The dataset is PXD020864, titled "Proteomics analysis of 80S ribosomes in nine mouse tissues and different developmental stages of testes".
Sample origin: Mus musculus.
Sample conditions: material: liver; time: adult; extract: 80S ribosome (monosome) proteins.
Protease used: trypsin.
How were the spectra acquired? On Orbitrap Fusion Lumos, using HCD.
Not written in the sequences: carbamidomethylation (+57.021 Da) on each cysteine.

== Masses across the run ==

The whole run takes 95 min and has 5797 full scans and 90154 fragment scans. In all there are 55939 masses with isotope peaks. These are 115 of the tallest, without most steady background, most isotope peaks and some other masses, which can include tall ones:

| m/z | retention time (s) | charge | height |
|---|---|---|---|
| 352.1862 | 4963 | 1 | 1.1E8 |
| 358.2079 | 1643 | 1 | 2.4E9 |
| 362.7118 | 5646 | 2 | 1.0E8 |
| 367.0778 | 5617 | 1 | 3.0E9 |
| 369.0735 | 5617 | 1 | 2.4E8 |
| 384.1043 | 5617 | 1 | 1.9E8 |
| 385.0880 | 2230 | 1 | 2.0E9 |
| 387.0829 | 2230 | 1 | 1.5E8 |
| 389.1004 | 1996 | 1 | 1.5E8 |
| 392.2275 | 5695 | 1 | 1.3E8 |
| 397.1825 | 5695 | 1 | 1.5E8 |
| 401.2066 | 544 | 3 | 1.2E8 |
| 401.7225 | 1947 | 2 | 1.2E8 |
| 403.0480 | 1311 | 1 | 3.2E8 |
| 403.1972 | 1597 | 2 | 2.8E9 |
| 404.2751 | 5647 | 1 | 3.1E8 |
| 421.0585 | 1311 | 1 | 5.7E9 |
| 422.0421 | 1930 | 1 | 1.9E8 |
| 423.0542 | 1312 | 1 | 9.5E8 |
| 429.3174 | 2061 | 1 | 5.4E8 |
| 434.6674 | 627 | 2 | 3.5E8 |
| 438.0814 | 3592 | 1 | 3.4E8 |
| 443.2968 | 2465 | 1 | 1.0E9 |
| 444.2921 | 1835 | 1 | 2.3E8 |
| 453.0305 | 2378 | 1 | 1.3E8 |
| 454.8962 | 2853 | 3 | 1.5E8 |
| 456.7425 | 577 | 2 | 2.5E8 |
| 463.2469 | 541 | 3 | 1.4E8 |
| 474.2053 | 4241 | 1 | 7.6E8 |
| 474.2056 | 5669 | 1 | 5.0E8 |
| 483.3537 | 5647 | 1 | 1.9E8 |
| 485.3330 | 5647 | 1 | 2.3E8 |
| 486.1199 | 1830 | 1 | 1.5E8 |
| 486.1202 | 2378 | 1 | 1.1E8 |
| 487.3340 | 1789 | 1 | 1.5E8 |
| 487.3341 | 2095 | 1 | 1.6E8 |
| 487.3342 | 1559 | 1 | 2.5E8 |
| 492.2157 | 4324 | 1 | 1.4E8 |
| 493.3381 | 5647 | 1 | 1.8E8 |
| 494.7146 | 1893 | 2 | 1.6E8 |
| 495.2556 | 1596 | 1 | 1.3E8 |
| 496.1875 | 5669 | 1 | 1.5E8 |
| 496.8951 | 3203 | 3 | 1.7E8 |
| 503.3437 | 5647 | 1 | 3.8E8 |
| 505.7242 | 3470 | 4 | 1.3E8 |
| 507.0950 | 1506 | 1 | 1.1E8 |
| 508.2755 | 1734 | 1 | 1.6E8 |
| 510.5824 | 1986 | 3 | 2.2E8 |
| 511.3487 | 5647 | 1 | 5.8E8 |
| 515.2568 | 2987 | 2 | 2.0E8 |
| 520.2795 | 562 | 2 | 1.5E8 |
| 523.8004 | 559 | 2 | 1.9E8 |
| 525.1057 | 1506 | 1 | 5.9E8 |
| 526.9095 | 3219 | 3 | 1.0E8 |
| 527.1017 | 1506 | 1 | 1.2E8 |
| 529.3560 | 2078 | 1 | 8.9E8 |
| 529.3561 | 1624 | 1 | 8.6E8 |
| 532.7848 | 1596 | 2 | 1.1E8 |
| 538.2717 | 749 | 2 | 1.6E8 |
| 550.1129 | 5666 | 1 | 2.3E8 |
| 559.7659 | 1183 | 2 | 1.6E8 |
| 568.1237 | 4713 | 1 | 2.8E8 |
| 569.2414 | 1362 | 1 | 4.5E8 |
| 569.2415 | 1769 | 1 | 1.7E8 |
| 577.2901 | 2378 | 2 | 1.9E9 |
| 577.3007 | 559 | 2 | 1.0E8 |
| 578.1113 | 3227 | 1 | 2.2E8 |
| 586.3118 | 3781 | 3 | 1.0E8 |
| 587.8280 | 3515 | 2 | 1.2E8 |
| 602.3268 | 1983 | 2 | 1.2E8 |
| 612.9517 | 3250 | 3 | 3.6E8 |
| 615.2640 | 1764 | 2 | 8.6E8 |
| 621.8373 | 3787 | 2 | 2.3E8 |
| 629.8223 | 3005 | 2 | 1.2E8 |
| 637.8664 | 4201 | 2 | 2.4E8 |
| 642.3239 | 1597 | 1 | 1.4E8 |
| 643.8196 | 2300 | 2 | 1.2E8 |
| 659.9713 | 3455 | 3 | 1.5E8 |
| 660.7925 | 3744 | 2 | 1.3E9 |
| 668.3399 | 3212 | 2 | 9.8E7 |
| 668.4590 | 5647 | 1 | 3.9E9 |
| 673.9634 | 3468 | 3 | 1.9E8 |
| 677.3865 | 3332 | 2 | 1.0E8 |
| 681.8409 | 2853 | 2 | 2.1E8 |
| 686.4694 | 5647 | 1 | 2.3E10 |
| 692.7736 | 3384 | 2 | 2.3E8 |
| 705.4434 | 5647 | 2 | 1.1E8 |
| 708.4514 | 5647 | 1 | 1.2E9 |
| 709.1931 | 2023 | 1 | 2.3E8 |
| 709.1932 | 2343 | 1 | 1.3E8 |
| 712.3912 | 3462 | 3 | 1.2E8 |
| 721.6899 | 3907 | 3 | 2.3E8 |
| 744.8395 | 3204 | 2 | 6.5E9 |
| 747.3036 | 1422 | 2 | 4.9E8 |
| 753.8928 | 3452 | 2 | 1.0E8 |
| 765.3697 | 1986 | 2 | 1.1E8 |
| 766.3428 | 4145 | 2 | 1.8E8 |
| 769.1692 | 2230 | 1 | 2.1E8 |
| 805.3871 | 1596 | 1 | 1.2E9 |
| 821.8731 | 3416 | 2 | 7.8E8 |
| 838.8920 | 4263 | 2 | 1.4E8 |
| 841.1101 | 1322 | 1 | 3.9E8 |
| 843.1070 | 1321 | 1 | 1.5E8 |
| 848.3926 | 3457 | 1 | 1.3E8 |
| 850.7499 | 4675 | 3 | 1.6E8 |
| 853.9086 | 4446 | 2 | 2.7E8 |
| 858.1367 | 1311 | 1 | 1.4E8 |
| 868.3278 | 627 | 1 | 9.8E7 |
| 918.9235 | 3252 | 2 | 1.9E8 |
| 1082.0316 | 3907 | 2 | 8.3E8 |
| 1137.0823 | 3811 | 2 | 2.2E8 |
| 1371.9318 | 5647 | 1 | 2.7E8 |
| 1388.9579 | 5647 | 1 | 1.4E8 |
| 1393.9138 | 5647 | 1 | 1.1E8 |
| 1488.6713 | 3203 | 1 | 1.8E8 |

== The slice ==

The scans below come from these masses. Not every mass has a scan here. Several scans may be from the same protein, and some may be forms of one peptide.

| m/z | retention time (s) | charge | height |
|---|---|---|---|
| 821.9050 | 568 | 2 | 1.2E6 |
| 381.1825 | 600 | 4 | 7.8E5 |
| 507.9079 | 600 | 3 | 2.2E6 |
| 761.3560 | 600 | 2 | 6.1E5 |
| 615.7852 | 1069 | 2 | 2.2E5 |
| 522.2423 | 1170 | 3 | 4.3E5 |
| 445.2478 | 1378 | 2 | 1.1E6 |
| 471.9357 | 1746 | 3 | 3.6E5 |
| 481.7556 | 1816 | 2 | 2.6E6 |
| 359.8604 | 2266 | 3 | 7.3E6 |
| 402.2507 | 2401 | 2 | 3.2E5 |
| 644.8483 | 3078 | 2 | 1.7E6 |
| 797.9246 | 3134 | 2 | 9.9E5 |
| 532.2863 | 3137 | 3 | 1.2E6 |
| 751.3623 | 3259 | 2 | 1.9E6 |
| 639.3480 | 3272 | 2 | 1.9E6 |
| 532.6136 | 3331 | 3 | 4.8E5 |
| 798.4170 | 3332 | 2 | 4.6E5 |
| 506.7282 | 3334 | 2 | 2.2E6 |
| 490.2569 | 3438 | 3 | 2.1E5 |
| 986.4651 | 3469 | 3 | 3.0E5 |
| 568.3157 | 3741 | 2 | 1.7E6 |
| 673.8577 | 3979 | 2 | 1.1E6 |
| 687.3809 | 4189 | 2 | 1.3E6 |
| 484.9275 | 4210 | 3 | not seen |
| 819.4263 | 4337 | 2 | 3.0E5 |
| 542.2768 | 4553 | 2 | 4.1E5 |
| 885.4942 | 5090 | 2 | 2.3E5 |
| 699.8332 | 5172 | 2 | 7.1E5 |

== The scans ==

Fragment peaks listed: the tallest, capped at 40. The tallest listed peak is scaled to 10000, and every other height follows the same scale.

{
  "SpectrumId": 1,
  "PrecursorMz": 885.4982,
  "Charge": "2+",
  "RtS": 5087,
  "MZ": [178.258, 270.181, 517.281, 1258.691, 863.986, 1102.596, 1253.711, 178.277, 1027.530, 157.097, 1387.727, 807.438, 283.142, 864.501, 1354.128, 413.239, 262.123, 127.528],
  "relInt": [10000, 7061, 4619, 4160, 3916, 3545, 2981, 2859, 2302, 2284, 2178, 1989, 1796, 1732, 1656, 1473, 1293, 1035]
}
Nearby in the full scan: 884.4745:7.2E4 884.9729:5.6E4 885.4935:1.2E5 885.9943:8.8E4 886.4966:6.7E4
Best match: [Carbamyl]-LLLEGVENKLTPCLK
Estimated confidence: long shot
From: Long-chain-fatty-acid--CoA ligase 1 (Acsl1, P41216), if the peptide is right
Annotated peaks: b1 at 157.097, b2 at 270.181, internal LLEG at 413.239, y4 at 517.281, y9 at 1102.596, b11 at 1253.711, y11 at 1258.691, y12 at 1387.727

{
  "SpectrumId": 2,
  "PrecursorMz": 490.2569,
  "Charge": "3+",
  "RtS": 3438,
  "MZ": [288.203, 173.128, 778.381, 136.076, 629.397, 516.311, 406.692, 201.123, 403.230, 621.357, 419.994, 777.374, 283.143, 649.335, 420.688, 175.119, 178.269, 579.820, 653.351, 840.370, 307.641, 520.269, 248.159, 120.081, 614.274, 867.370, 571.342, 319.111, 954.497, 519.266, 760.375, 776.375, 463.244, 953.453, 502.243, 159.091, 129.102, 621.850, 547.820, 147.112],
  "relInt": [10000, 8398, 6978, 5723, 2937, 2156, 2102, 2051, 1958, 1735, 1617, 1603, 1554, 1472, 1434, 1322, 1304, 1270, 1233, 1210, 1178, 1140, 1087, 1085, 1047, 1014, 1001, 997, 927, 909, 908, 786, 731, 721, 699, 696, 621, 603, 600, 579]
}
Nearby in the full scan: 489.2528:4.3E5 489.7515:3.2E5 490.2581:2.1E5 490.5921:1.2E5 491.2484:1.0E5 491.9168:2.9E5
Best match: YFRM[Oxidation]PELIDIR
Estimated confidence: near certain
From: Long-chain-fatty-acid--CoA ligase 1 (Acsl1, P41216)
Annotated peaks: immonium F at 120.081, immonium Y at 136.076, y1 at 175.119, a2 at 283.143, y2 at 288.203, b4^2 at 307.641, y3 at 403.230, b6^2 at 420.688, y4 at 516.311, y9-CH4SO^2 at 547.820, y9^2 at 579.820, b4 at 614.274, y10-CH4SO^2 at 621.357, y5 at 629.397, y10^2 at 653.351, b6-CH4SO at 776.375, b6 at 840.370, b7 at 953.453

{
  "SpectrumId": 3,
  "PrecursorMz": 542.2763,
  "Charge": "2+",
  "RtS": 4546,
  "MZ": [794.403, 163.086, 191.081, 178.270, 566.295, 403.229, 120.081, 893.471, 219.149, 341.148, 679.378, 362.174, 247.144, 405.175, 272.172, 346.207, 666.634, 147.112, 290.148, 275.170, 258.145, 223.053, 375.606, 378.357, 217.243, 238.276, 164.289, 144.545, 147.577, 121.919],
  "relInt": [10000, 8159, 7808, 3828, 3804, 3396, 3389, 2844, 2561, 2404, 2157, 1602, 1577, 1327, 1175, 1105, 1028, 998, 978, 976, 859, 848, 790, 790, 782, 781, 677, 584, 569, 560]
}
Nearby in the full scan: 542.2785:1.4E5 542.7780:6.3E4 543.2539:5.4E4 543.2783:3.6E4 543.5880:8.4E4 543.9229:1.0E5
Best match: [Carbamyl]-FVDLYGAQK
Estimated confidence: very likely
From: Trifunctional enzyme subunit alpha, mitochondrial (Hadha, Q8BMS1)
Annotated peaks: immonium F at 120.081, y1 at 147.112, a1 at 163.086, b1 at 191.081, y2-NH3 at 258.145, y2 at 275.170, b2 at 290.148, y3 at 346.207, y4 at 403.229, b3 at 405.175, y5 at 566.295, y6 at 679.378, y7 at 794.403, y8 at 893.471

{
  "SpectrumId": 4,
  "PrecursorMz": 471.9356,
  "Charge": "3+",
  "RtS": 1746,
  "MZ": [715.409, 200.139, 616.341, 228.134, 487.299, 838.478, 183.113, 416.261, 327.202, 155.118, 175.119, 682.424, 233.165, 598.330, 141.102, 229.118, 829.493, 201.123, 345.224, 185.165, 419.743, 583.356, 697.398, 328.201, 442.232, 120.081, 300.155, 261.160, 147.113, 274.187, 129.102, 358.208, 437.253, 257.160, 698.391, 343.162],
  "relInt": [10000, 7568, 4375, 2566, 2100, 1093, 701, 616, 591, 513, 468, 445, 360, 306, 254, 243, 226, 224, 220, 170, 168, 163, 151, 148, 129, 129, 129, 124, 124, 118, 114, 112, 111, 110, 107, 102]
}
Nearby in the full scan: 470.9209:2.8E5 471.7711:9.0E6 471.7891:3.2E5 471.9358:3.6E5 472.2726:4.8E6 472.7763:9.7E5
Best match: DINK[Carbamyl]AILDDLLK
Estimated confidence: long shot
From: Long-chain-fatty-acid--CoA ligase 1 (Acsl1, P41216), if the peptide is right
Annotated peaks: y1-H2O at 129.102, y1 at 147.113, a2 at 201.123, b2 at 229.118, b3 at 343.162, b6 at 698.391, y7 at 829.493

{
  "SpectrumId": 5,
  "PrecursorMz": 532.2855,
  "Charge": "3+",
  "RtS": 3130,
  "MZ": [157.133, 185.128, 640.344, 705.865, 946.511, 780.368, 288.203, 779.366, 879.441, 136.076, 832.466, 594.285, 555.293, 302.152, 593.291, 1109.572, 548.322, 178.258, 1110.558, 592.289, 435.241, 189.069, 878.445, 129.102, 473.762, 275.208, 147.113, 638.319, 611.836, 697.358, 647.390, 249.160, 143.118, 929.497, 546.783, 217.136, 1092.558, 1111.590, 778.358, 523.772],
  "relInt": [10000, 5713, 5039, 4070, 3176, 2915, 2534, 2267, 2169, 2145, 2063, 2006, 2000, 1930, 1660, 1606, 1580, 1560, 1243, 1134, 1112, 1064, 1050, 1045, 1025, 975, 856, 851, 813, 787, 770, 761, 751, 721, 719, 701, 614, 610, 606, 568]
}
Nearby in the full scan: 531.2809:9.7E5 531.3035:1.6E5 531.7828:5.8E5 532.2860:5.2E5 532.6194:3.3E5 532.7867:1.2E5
Best match: ALMGLYNGQVLCKK
Estimated confidence: near certain
From: Trifunctional enzyme subunit alpha, mitochondrial (Hadha, Q8BMS1)
Annotated peaks: y1-H2O at 129.102, immonium Y at 136.076, y1 at 147.113, a2 at 157.133, b2 at 185.128, internal MG at 189.069, y2 at 275.208, internal LMG at 302.152, y3 at 435.241, y8^2 at 473.762, y9-NH3^2 at 546.783, y4 at 548.322, y9^2 at 555.293, y10^2 at 611.836, y11^2 at 640.344, y5 at 647.390, y12-NH3^2 at 697.358, y12^2 at 705.865, y7 at 832.466, y8-NH3 at 929.497, y8 at 946.511, y9-NH3 at 1092.558, y9 at 1109.572

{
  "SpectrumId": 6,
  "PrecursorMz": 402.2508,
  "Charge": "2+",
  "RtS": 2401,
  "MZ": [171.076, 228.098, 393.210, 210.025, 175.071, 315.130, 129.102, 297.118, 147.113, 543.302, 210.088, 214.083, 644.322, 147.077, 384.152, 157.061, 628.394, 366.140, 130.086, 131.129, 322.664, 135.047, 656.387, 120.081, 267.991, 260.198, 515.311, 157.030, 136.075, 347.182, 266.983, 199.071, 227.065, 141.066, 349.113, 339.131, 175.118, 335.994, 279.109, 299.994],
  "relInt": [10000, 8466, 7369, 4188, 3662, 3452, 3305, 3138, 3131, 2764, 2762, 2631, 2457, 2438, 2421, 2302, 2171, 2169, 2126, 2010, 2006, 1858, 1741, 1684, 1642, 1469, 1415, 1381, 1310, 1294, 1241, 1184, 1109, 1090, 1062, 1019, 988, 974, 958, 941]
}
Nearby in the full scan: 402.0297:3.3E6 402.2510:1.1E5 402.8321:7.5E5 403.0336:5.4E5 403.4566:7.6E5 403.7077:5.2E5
Best match: unassigned

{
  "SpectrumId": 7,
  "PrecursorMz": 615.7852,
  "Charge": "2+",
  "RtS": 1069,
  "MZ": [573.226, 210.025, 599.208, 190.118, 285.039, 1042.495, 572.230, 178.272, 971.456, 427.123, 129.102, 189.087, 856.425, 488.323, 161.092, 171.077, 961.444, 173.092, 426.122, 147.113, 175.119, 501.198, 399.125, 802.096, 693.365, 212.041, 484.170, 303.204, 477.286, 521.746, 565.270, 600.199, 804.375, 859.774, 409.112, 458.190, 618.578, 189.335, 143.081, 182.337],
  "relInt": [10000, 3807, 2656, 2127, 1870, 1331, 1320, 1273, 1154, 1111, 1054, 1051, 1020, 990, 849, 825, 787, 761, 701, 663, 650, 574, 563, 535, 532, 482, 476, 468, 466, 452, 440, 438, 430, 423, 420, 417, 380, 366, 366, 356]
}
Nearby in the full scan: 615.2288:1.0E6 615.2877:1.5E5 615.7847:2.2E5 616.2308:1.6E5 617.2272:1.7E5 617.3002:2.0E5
Best match: TSADYTDAMKK
Estimated confidence: near certain
From: NPC intracellular cholesterol transporter 1 (Npc1, O35604)
Annotated peaks: y1-H2O at 129.102, y1 at 147.113, a2 at 161.092, b2-H2O at 171.077, b2 at 189.087, y4 at 477.286, y9^2 at 521.746, y10^2 at 565.270, y6 at 693.365, y7 at 856.425, y8 at 971.456, y9 at 1042.495

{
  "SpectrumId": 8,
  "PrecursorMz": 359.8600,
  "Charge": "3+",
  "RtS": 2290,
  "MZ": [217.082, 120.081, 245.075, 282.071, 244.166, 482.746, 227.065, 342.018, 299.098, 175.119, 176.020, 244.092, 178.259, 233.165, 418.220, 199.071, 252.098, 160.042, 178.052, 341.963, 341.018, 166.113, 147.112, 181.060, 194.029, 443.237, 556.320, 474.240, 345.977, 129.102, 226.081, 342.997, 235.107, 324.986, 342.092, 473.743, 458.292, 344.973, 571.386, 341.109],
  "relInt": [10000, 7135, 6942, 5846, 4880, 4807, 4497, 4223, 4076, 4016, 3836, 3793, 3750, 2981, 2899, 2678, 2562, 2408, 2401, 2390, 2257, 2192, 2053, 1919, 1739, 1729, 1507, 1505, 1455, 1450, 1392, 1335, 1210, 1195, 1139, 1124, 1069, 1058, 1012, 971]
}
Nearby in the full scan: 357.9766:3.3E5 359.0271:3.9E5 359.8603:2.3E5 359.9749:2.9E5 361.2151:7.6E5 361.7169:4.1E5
Best match: none found

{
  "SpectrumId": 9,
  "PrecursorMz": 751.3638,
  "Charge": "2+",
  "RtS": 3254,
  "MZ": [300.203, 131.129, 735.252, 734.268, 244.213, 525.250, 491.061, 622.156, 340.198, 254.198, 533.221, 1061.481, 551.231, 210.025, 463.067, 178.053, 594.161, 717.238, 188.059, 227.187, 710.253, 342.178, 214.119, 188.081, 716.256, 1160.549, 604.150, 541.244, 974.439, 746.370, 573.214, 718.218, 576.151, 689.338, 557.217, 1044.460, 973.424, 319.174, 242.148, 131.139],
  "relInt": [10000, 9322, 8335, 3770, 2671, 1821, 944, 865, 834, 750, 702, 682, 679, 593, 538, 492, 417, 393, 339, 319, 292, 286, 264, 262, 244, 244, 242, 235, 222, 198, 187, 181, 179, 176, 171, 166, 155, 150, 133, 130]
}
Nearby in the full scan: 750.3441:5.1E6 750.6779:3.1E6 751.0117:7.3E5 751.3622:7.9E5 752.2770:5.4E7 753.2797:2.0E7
Best match: [Carbamyl]-GIQVSNNGPCLGSR
Estimated confidence: toss-up
From: Long-chain-fatty-acid--CoA ligase 1 (Acsl1, P41216), if the peptide is right
Annotated peaks: b2 at 214.119, y3 at 319.174, b3 at 342.178, y6 at 689.338, y7 at 746.370, y9 at 974.439, y10-NH3 at 1044.460, y10 at 1061.481, y11 at 1160.549

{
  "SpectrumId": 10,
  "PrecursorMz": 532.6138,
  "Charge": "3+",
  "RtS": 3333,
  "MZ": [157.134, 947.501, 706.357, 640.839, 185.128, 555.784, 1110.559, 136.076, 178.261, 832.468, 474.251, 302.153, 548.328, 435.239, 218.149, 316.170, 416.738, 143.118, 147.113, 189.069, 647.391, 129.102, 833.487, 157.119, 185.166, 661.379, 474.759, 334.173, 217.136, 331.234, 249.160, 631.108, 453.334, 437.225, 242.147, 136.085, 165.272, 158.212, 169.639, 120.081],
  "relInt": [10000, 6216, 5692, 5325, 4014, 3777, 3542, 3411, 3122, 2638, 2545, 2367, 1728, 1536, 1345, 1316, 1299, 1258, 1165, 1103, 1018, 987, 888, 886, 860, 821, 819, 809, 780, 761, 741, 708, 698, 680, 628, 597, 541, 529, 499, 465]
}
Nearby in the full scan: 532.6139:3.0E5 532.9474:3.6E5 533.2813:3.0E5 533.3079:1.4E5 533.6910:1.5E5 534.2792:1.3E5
Relative to scan 5, this peptide measures about 0.98 Da heavier. The peaks in common include scan 5's b2, y1, y3, y4, y5 and y7. Shifted by that mass, divided by the ion's charge: scan 5's y8 to 947.501, y8^2 to 474.251, y9 to 1110.559, y9^2 to 555.784, y11^2 to 640.839.
Best match: ALMGLYN[Deamidated]GQVLCKK
Estimated confidence: near certain
From: Trifunctional enzyme subunit alpha, mitochondrial (Hadha, Q8BMS1)
Annotated peaks: y1-H2O at 129.102, immonium Y at 136.076, y1 at 147.113, a2 at 157.134, b2 at 185.128, internal MG at 189.069, internal LMG at 302.153, b3 at 316.170, internal GLY at 334.173, y7^2 at 416.738, y3 at 435.239, y8^2 at 474.251, y4 at 548.328, y9^2 at 555.784, y11^2 at 640.839, y5 at 647.391, y12^2 at 706.357, y7 at 832.468, y8 at 947.501, y9 at 1110.559

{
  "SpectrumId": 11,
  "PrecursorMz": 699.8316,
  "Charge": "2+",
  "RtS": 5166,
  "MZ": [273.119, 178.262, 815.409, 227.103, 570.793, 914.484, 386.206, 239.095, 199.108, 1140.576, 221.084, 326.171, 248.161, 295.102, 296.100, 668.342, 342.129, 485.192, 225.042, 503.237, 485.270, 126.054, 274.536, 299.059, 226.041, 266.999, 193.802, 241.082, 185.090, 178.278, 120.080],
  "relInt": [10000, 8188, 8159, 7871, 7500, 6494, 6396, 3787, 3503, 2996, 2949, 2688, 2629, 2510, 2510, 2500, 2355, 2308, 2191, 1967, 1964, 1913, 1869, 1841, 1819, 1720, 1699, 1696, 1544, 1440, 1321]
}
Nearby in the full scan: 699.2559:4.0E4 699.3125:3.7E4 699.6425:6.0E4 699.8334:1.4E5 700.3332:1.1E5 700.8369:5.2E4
Best match: [Acetyl]-TDPEVFCFITK
Estimated confidence: near certain
From: Zinc finger CCCH-type antiviral protein 1 (Zc3hav1, Q3UPF5)
Annotated peaks: immonium F at 120.080, b2-H2O at 241.082, y2 at 248.161, internal PEV at 326.171, internal DPE at 342.129, b4 at 485.192, y9^2 at 570.793, y5 at 668.342, y6 at 815.409, y7 at 914.484, y9 at 1140.576

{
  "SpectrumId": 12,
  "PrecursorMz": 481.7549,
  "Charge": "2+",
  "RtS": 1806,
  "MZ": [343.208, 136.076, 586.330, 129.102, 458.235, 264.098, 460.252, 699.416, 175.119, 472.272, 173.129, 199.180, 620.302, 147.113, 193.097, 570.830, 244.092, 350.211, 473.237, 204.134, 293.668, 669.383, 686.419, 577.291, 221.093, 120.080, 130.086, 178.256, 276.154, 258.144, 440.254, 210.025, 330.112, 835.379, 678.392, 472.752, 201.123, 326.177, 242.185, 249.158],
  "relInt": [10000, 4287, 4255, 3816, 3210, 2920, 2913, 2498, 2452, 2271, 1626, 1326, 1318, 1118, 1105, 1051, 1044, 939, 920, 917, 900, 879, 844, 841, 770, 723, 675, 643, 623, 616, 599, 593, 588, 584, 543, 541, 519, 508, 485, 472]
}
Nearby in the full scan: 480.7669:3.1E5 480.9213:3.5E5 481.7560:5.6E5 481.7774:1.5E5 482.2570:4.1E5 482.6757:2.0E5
Best match: [Carbamyl]-GYLKDPAR
Estimated confidence: very likely
From: Long-chain-fatty-acid--CoA ligase 1 (Acsl1, P41216)
Annotated peaks: immonium Y at 136.076, y1 at 175.119, internal LK at 242.185, b2 at 264.098, y5^2 at 293.668, y3 at 343.208, y6^2 at 350.211, y4 at 458.235, precursor-H2O^2 at 472.752, y5 at 586.330, b5 at 620.302, y6 at 699.416

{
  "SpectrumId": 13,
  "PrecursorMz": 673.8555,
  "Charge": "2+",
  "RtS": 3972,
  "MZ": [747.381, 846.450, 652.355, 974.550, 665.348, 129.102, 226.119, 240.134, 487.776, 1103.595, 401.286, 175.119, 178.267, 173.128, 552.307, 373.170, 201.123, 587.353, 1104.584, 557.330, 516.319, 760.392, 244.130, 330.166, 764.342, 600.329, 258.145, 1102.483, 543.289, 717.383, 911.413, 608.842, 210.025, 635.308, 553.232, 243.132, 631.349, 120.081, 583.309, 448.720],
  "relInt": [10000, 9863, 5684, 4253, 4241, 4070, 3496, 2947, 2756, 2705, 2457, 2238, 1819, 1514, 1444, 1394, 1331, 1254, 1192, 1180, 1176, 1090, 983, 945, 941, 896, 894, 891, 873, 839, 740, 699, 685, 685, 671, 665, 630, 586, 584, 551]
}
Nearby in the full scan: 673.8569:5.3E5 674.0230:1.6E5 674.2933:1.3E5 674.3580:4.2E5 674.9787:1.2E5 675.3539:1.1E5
Best match: [Carbamyl]-SLEKVCADLIR
Estimated confidence: very likely
From: Small ribosomal subunit protein uS10 (Rps20, P60867)
Annotated peaks: y1 at 175.119, b2-H2O at 226.119, internal EK-H2O at 240.134, internal LE at 243.132, b2 at 244.130, internal EK at 258.145, b3 at 373.170, y3 at 401.286, y8^2 at 487.776, y4 at 516.319, y9-H2O^2 at 543.289, y9^2 at 552.307, b5-NH3 at 583.309, y5 at 587.353, b5 at 600.329, y10^2 at 608.842, precursor-NH3^2 at 665.348, y6 at 747.381, y7 at 846.450, y8 at 974.550, y9 at 1103.595

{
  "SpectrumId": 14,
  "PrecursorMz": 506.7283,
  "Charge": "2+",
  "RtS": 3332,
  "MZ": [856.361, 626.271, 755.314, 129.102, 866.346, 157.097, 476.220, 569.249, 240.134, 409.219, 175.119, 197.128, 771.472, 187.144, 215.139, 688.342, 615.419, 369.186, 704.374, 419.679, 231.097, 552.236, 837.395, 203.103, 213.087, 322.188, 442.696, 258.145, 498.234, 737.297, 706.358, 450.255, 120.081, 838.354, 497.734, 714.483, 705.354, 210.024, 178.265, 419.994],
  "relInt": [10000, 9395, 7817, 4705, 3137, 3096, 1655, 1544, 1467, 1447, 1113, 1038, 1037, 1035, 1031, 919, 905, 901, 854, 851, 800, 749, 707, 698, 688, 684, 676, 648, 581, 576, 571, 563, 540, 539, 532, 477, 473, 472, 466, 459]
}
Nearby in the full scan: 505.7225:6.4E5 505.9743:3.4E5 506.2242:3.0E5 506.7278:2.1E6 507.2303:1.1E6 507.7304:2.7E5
Best match: [Carbamyl]-LTEGCSFR
Estimated confidence: very likely
From: Small ribosomal subunit protein eS27 (Rps27, Q6ZWU9) (or a close relative)
Annotated peaks: immonium F at 120.081, a1 at 129.102, b1 at 157.097, y1 at 175.119, internal TE-CO at 203.103, internal TE-H2O at 213.087, internal TE at 231.097, b2-H2O at 240.134, b2 at 258.145, y2 at 322.188, y3 at 409.219, y7-H2O^2 at 419.679, y4 at 569.249, y5 at 626.271, y6-H2O at 737.297, y6 at 755.314, y7 at 856.361

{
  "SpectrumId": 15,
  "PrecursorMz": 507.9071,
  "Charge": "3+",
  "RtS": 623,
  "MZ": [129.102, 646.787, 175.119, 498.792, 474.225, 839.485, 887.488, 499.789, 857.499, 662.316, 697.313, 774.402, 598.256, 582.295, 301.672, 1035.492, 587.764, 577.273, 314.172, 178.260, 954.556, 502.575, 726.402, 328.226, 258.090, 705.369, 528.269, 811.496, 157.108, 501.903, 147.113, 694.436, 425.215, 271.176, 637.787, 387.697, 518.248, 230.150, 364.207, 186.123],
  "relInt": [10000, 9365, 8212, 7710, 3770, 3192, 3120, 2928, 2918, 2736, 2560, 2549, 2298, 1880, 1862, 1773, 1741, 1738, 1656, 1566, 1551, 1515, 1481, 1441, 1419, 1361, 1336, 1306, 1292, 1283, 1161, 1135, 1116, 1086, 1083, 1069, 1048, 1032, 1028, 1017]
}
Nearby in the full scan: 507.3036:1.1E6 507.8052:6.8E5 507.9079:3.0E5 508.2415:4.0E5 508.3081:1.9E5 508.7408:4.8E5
Best match: KTPCGEGSKTWDR
Estimated confidence: near certain
From: Small ribosomal subunit protein uS10 (Rps20, P60867)
Annotated peaks: y1-H2O at 157.108, y1 at 175.119, b2 at 230.150, y6-H2O^2 at 387.697, y7^2 at 425.215, precursor-H2O^3 at 501.903, y9^2 at 518.248, y4 at 577.273, y10^2 at 598.256, y11-H2O^2 at 637.787, y11^2 at 646.787, y12^2 at 697.313, y5 at 705.369, y9 at 1035.492

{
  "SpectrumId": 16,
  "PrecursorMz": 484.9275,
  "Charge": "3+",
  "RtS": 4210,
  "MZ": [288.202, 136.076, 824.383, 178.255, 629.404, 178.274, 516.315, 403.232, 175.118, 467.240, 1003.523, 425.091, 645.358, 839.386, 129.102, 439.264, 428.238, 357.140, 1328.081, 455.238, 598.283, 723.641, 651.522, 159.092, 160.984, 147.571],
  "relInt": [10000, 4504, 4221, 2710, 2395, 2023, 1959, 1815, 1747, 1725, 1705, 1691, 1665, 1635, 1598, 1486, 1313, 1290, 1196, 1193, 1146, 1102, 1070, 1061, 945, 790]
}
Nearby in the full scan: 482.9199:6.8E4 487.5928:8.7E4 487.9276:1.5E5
Compared with scan 2, the neutral mass is about 15.99 Da lighter. Recurring here: that scan's y1, y2, y3, y4 and y5. Shifted by that mass, divided by the ion's charge: scan 2's b4 to 598.283, b6 to 824.383, y10^2 to 645.358.
Best match: YFRMPELIDIR
Estimated confidence: near certain
From: Long-chain-fatty-acid--CoA ligase 1 (Acsl1, P41216)
Annotated peaks: immonium Y at 136.076, y1 at 175.118, y2 at 288.202, y3 at 403.232, b3 at 467.240, y4 at 516.315, b4 at 598.283, y5 at 629.404, y10^2 at 645.358, b6 at 824.383

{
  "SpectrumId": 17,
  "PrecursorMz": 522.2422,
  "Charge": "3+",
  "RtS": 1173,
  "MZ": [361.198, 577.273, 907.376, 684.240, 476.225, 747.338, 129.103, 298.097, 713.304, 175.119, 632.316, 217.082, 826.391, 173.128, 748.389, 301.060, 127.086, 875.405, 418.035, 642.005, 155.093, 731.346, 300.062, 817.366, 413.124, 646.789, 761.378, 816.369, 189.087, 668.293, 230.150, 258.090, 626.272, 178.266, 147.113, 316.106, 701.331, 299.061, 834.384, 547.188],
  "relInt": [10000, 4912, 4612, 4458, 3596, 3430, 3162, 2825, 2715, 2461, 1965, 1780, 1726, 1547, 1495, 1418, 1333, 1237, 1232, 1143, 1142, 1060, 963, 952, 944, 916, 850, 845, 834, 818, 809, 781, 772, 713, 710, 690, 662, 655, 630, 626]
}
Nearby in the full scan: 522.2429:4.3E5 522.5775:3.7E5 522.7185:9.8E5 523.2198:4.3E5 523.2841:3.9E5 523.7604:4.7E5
Best match: KTPCGEGSK[Carbamyl]TWDR
Estimated confidence: toss-up
From: Small ribosomal subunit protein uS10 (Rps20, P60867), if the peptide is right
Annotated peaks: y1 at 175.119, b2 at 230.150, y3 at 476.225, y4 at 577.273, y11^2 at 668.293, y5-NH3 at 731.346, y7-NH3 at 875.405

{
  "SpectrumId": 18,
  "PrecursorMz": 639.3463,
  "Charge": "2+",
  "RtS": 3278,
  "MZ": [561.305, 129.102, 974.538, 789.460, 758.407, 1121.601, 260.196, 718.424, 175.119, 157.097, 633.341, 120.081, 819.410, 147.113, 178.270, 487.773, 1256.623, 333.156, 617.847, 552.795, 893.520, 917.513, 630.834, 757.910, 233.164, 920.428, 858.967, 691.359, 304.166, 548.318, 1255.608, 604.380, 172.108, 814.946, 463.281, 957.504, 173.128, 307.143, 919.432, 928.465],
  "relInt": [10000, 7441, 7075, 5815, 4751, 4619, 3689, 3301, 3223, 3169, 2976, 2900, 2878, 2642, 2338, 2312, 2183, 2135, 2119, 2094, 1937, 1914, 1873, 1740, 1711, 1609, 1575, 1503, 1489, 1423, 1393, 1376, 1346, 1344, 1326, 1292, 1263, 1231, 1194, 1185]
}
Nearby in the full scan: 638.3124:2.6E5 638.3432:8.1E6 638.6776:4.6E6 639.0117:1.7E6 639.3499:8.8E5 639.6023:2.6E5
Best match: [Carbamyl]-IFGQANTSLKR
Estimated confidence: likely
From: Long-chain-fatty-acid--CoA ligase 1 (Acsl1, P41216), if the peptide is right
Annotated peaks: immonium F at 120.081, a1 at 129.102, b1 at 157.097, y1 at 175.119, b2 at 304.166, internal FGQ at 333.156, y9^2 at 487.773, y10-NH3^2 at 552.795, y10^2 at 561.305, y5 at 604.380, precursor-NH3^2 at 630.834, y6 at 718.424, y7 at 789.460, y8 at 917.513, y9-NH3 at 957.504, y9 at 974.538, y10 at 1121.601

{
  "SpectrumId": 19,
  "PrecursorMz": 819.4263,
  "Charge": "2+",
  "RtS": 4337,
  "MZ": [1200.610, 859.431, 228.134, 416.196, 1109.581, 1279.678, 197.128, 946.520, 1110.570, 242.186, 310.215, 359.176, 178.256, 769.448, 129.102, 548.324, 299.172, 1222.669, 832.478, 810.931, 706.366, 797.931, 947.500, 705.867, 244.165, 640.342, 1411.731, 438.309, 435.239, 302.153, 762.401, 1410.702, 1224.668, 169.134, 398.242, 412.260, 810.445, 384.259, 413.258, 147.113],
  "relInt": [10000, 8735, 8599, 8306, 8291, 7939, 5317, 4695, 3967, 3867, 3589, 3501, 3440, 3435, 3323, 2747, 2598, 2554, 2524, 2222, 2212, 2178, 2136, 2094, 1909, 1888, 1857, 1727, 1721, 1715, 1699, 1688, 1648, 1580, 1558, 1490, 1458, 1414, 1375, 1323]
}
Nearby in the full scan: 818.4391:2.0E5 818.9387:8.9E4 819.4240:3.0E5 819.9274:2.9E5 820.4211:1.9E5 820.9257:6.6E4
Against scan 5, this peptide measures about 43.00 Da heavier. The peaks in common include scan 5's y1, y3, y4, y7, y8, y9, y11^2 and y12^2. Moved by the same mass: that scan's b2 to 228.134.
Best match: [Carbamyl]-ALMGLYNGQVLCKK
Estimated confidence: very likely
From: Trifunctional enzyme subunit alpha, mitochondrial (Hadha, Q8BMS1)
Annotated peaks: y1-H2O at 129.102, y1 at 147.113, b2 at 228.134, internal LMG at 302.153, b3 at 359.176, internal GQVL at 398.242, b4 at 416.196, y3 at 435.239, y4 at 548.324, y11^2 at 640.342, y12^2 at 705.867, y12^2 13C at 706.366, y13^2 at 762.401, y7 at 832.478, y8 at 946.520, y9 at 1109.581, y10 at 1222.669, y11 at 1279.678

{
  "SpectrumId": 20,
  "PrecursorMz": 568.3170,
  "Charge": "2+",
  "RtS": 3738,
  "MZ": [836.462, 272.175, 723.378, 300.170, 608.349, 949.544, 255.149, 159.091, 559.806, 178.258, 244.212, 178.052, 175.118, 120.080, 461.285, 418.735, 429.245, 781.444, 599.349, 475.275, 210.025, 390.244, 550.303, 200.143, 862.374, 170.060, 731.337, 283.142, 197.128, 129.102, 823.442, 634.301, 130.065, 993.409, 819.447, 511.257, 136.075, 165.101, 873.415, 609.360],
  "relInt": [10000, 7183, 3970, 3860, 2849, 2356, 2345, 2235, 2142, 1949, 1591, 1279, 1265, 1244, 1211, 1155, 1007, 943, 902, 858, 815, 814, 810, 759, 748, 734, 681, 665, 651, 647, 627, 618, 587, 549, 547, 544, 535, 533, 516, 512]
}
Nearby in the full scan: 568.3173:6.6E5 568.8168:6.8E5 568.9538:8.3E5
Best match: WLLDFASKR
Estimated confidence: near certain
From: Long-chain-fatty-acid--CoA ligase 1 (Acsl1, P41216)
Annotated peaks: immonium F at 120.080, immonium W at 159.091, y1 at 175.118, a2 at 272.175, b2 at 300.170, y3 at 390.244, y7^2 at 418.735, y4 at 461.285, y8^2 at 475.275, precursor-NH3^2 at 559.806, y5 at 608.349, y6 at 723.378, y7 at 836.462, y8 at 949.544

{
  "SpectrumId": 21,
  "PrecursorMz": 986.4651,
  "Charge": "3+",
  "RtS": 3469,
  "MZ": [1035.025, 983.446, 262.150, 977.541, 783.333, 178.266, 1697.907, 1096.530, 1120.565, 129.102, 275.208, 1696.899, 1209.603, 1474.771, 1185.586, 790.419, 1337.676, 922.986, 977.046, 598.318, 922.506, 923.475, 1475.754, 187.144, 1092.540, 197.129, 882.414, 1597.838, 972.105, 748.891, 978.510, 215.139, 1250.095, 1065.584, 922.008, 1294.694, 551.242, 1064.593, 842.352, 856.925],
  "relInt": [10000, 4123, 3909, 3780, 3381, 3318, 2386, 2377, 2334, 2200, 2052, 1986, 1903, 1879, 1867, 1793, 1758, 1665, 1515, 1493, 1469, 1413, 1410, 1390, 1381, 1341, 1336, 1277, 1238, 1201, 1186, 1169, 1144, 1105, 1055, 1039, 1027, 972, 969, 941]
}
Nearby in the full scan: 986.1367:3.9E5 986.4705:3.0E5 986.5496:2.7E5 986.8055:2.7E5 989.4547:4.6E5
Best match: LTEDEEGN[Deamidated]PQLQQHQLITVTMSSDSR
Estimated confidence: very likely
From: Pyruvate dehydrogenase protein X component, mitochondrial (Pdhx, Q8BKZ9)
Annotated peaks: a2 at 187.144, b2-H2O at 197.129, b2 at 215.139, y2 at 262.150, y5 at 551.242, y7 at 783.333, y15-H2O^2 at 856.925, y9 at 983.446, y18^2 at 1035.025, y19^2 at 1092.540, y10 at 1096.530, y22^2 at 1250.095, y12 at 1337.676

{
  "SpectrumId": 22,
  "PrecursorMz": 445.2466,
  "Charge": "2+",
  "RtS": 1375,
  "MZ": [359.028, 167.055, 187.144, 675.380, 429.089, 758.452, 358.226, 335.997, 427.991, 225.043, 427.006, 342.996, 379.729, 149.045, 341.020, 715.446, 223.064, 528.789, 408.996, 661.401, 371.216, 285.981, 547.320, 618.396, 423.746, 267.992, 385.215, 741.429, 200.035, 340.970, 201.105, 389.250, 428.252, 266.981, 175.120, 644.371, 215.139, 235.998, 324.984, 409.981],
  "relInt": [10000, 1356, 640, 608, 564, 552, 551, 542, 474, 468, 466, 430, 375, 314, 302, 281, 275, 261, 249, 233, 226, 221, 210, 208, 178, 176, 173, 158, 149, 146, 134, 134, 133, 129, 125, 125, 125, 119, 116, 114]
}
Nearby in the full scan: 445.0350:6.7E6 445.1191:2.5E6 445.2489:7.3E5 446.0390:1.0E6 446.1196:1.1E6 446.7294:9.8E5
Best match: MPTK[Carbamyl]TLR
Estimated confidence: long shot
From: Small ribosomal subunit protein uS10 (Rps20, P60867), if the peptide is right
Annotated peaks: y1 at 175.120, a2 at 201.105, y6-NH3^2 at 371.216, y6^2 at 379.729, y3 at 389.250, y5-NH3 at 644.371, y5 at 661.401, y6-NH3 at 741.429, y6 at 758.452

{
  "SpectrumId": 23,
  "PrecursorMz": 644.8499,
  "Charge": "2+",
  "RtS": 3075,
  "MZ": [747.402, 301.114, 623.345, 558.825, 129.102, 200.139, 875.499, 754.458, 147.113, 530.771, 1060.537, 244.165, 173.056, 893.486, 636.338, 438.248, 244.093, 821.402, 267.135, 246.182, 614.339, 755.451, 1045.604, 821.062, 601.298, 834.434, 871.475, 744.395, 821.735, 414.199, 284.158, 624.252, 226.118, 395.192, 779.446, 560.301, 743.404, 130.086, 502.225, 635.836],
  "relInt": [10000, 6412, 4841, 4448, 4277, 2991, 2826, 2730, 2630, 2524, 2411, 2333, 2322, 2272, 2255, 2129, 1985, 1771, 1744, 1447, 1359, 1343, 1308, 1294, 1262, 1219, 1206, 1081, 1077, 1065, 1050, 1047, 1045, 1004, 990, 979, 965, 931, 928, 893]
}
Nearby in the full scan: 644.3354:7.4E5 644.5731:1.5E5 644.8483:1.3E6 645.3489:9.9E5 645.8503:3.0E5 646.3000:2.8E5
Best match: [Carbamyl]-EAGLKPFEQVK
Estimated confidence: very likely
From: Long-chain-fatty-acid--CoA ligase 1 (Acsl1, P41216)
Annotated peaks: y1-H2O at 129.102, y1-NH3 at 130.086, y1 at 147.113, b1 at 173.056, b2 at 244.093, y2 at 246.182, b3 at 301.114, b4 at 414.199, y7^2 at 438.248, y10^2 at 558.825, internal PFEQV at 601.298, precursor-NH3^2 at 636.338, y6 at 747.402, y7 at 875.499, y9 at 1045.604

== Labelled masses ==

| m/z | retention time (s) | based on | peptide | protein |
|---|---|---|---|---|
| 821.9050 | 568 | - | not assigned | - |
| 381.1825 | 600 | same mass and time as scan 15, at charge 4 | KTPCGEGSKTWDR | Rps20 |
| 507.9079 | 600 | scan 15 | KTPCGEGSKTWDR | Rps20 |
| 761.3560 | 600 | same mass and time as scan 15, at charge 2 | KTPCGEGSKTWDR | Rps20 |
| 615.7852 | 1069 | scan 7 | TSADYTDAMKK | Npc1 |
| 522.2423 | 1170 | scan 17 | KTPCGEGSK[Carbamyl]TWDR (only a guess) | Rps20, if the peptide is right |
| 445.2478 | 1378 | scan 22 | MPTK[Carbamyl]TLR (only a guess) | Rps20, if the peptide is right |
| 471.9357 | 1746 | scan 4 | DINK[Carbamyl]AILDDLLK (only a guess) | Acsl1, if the peptide is right |
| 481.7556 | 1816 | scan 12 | [Carbamyl]-GYLKDPAR | Acsl1 |
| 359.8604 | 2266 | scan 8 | not assigned | - |
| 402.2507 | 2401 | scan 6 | not assigned | - |
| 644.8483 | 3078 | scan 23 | [Carbamyl]-EAGLKPFEQVK | Acsl1 |
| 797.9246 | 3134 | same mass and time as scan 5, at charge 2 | ALMGLYNGQVLCKK | Hadha |
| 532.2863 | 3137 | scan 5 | ALMGLYNGQVLCKK | Hadha |
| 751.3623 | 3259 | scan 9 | [Carbamyl]-GIQVSNNGPCLGSR (only a guess) | Acsl1, if the peptide is right |
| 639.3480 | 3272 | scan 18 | [Carbamyl]-IFGQANTSLKR (uncertain) | Acsl1, if the peptide is right |
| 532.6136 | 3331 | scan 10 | ALMGLYN[Deamidated]GQVLCKK | Hadha |
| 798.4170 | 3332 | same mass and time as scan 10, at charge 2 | ALMGLYN[Deamidated]GQVLCKK | Hadha |
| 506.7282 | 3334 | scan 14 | [Carbamyl]-LTEGCSFR | Rps27 (or a close relative) |
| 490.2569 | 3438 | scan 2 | YFRM[Oxidation]PELIDIR | Acsl1 |
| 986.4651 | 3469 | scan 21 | LTEDEEGN[Deamidated]PQLQQHQLITVTMSSDSR | Pdhx |
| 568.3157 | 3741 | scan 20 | WLLDFASKR | Acsl1 |
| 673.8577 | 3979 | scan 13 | [Carbamyl]-SLEKVCADLIR | Rps20 |
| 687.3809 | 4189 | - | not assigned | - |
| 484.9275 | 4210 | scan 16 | YFRMPELIDIR | Acsl1 |
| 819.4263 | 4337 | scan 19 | [Carbamyl]-ALMGLYNGQVLCKK | Hadha |
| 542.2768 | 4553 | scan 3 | [Carbamyl]-FVDLYGAQK | Hadha |
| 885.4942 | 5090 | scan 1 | [Carbamyl]-LLLEGVENKLTPCLK (only a guess) | Acsl1, if the peptide is right |
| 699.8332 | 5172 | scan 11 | [Acetyl]-TDPEVFCFITK | Zc3hav1 |

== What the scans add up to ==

- Scans 2, 12, 16, 20 and 23: 4 peptides of Long-chain-fatty-acid--CoA ligase 1 (Acsl1, P41216). These scans cover residues 9-19, 389-397, 519-526 and 645-655 of its 699 residues. Scans 1, 4, 9 and 18 may belong here too.
- Scans 3, 5, 10 and 19: 2 peptides of Trifunctional enzyme subunit alpha, mitochondrial (Hadha, Q8BMS1). These scans cover residues 338-351 and 720-728 of its 763 residues.
- Scans 13 and 15: 2 peptides of Small ribosomal subunit protein uS10 (Rps20, P60867). These scans cover residues 31-41 and 67-79 of its 119 residues. Scans 17 and 22 may belong here too.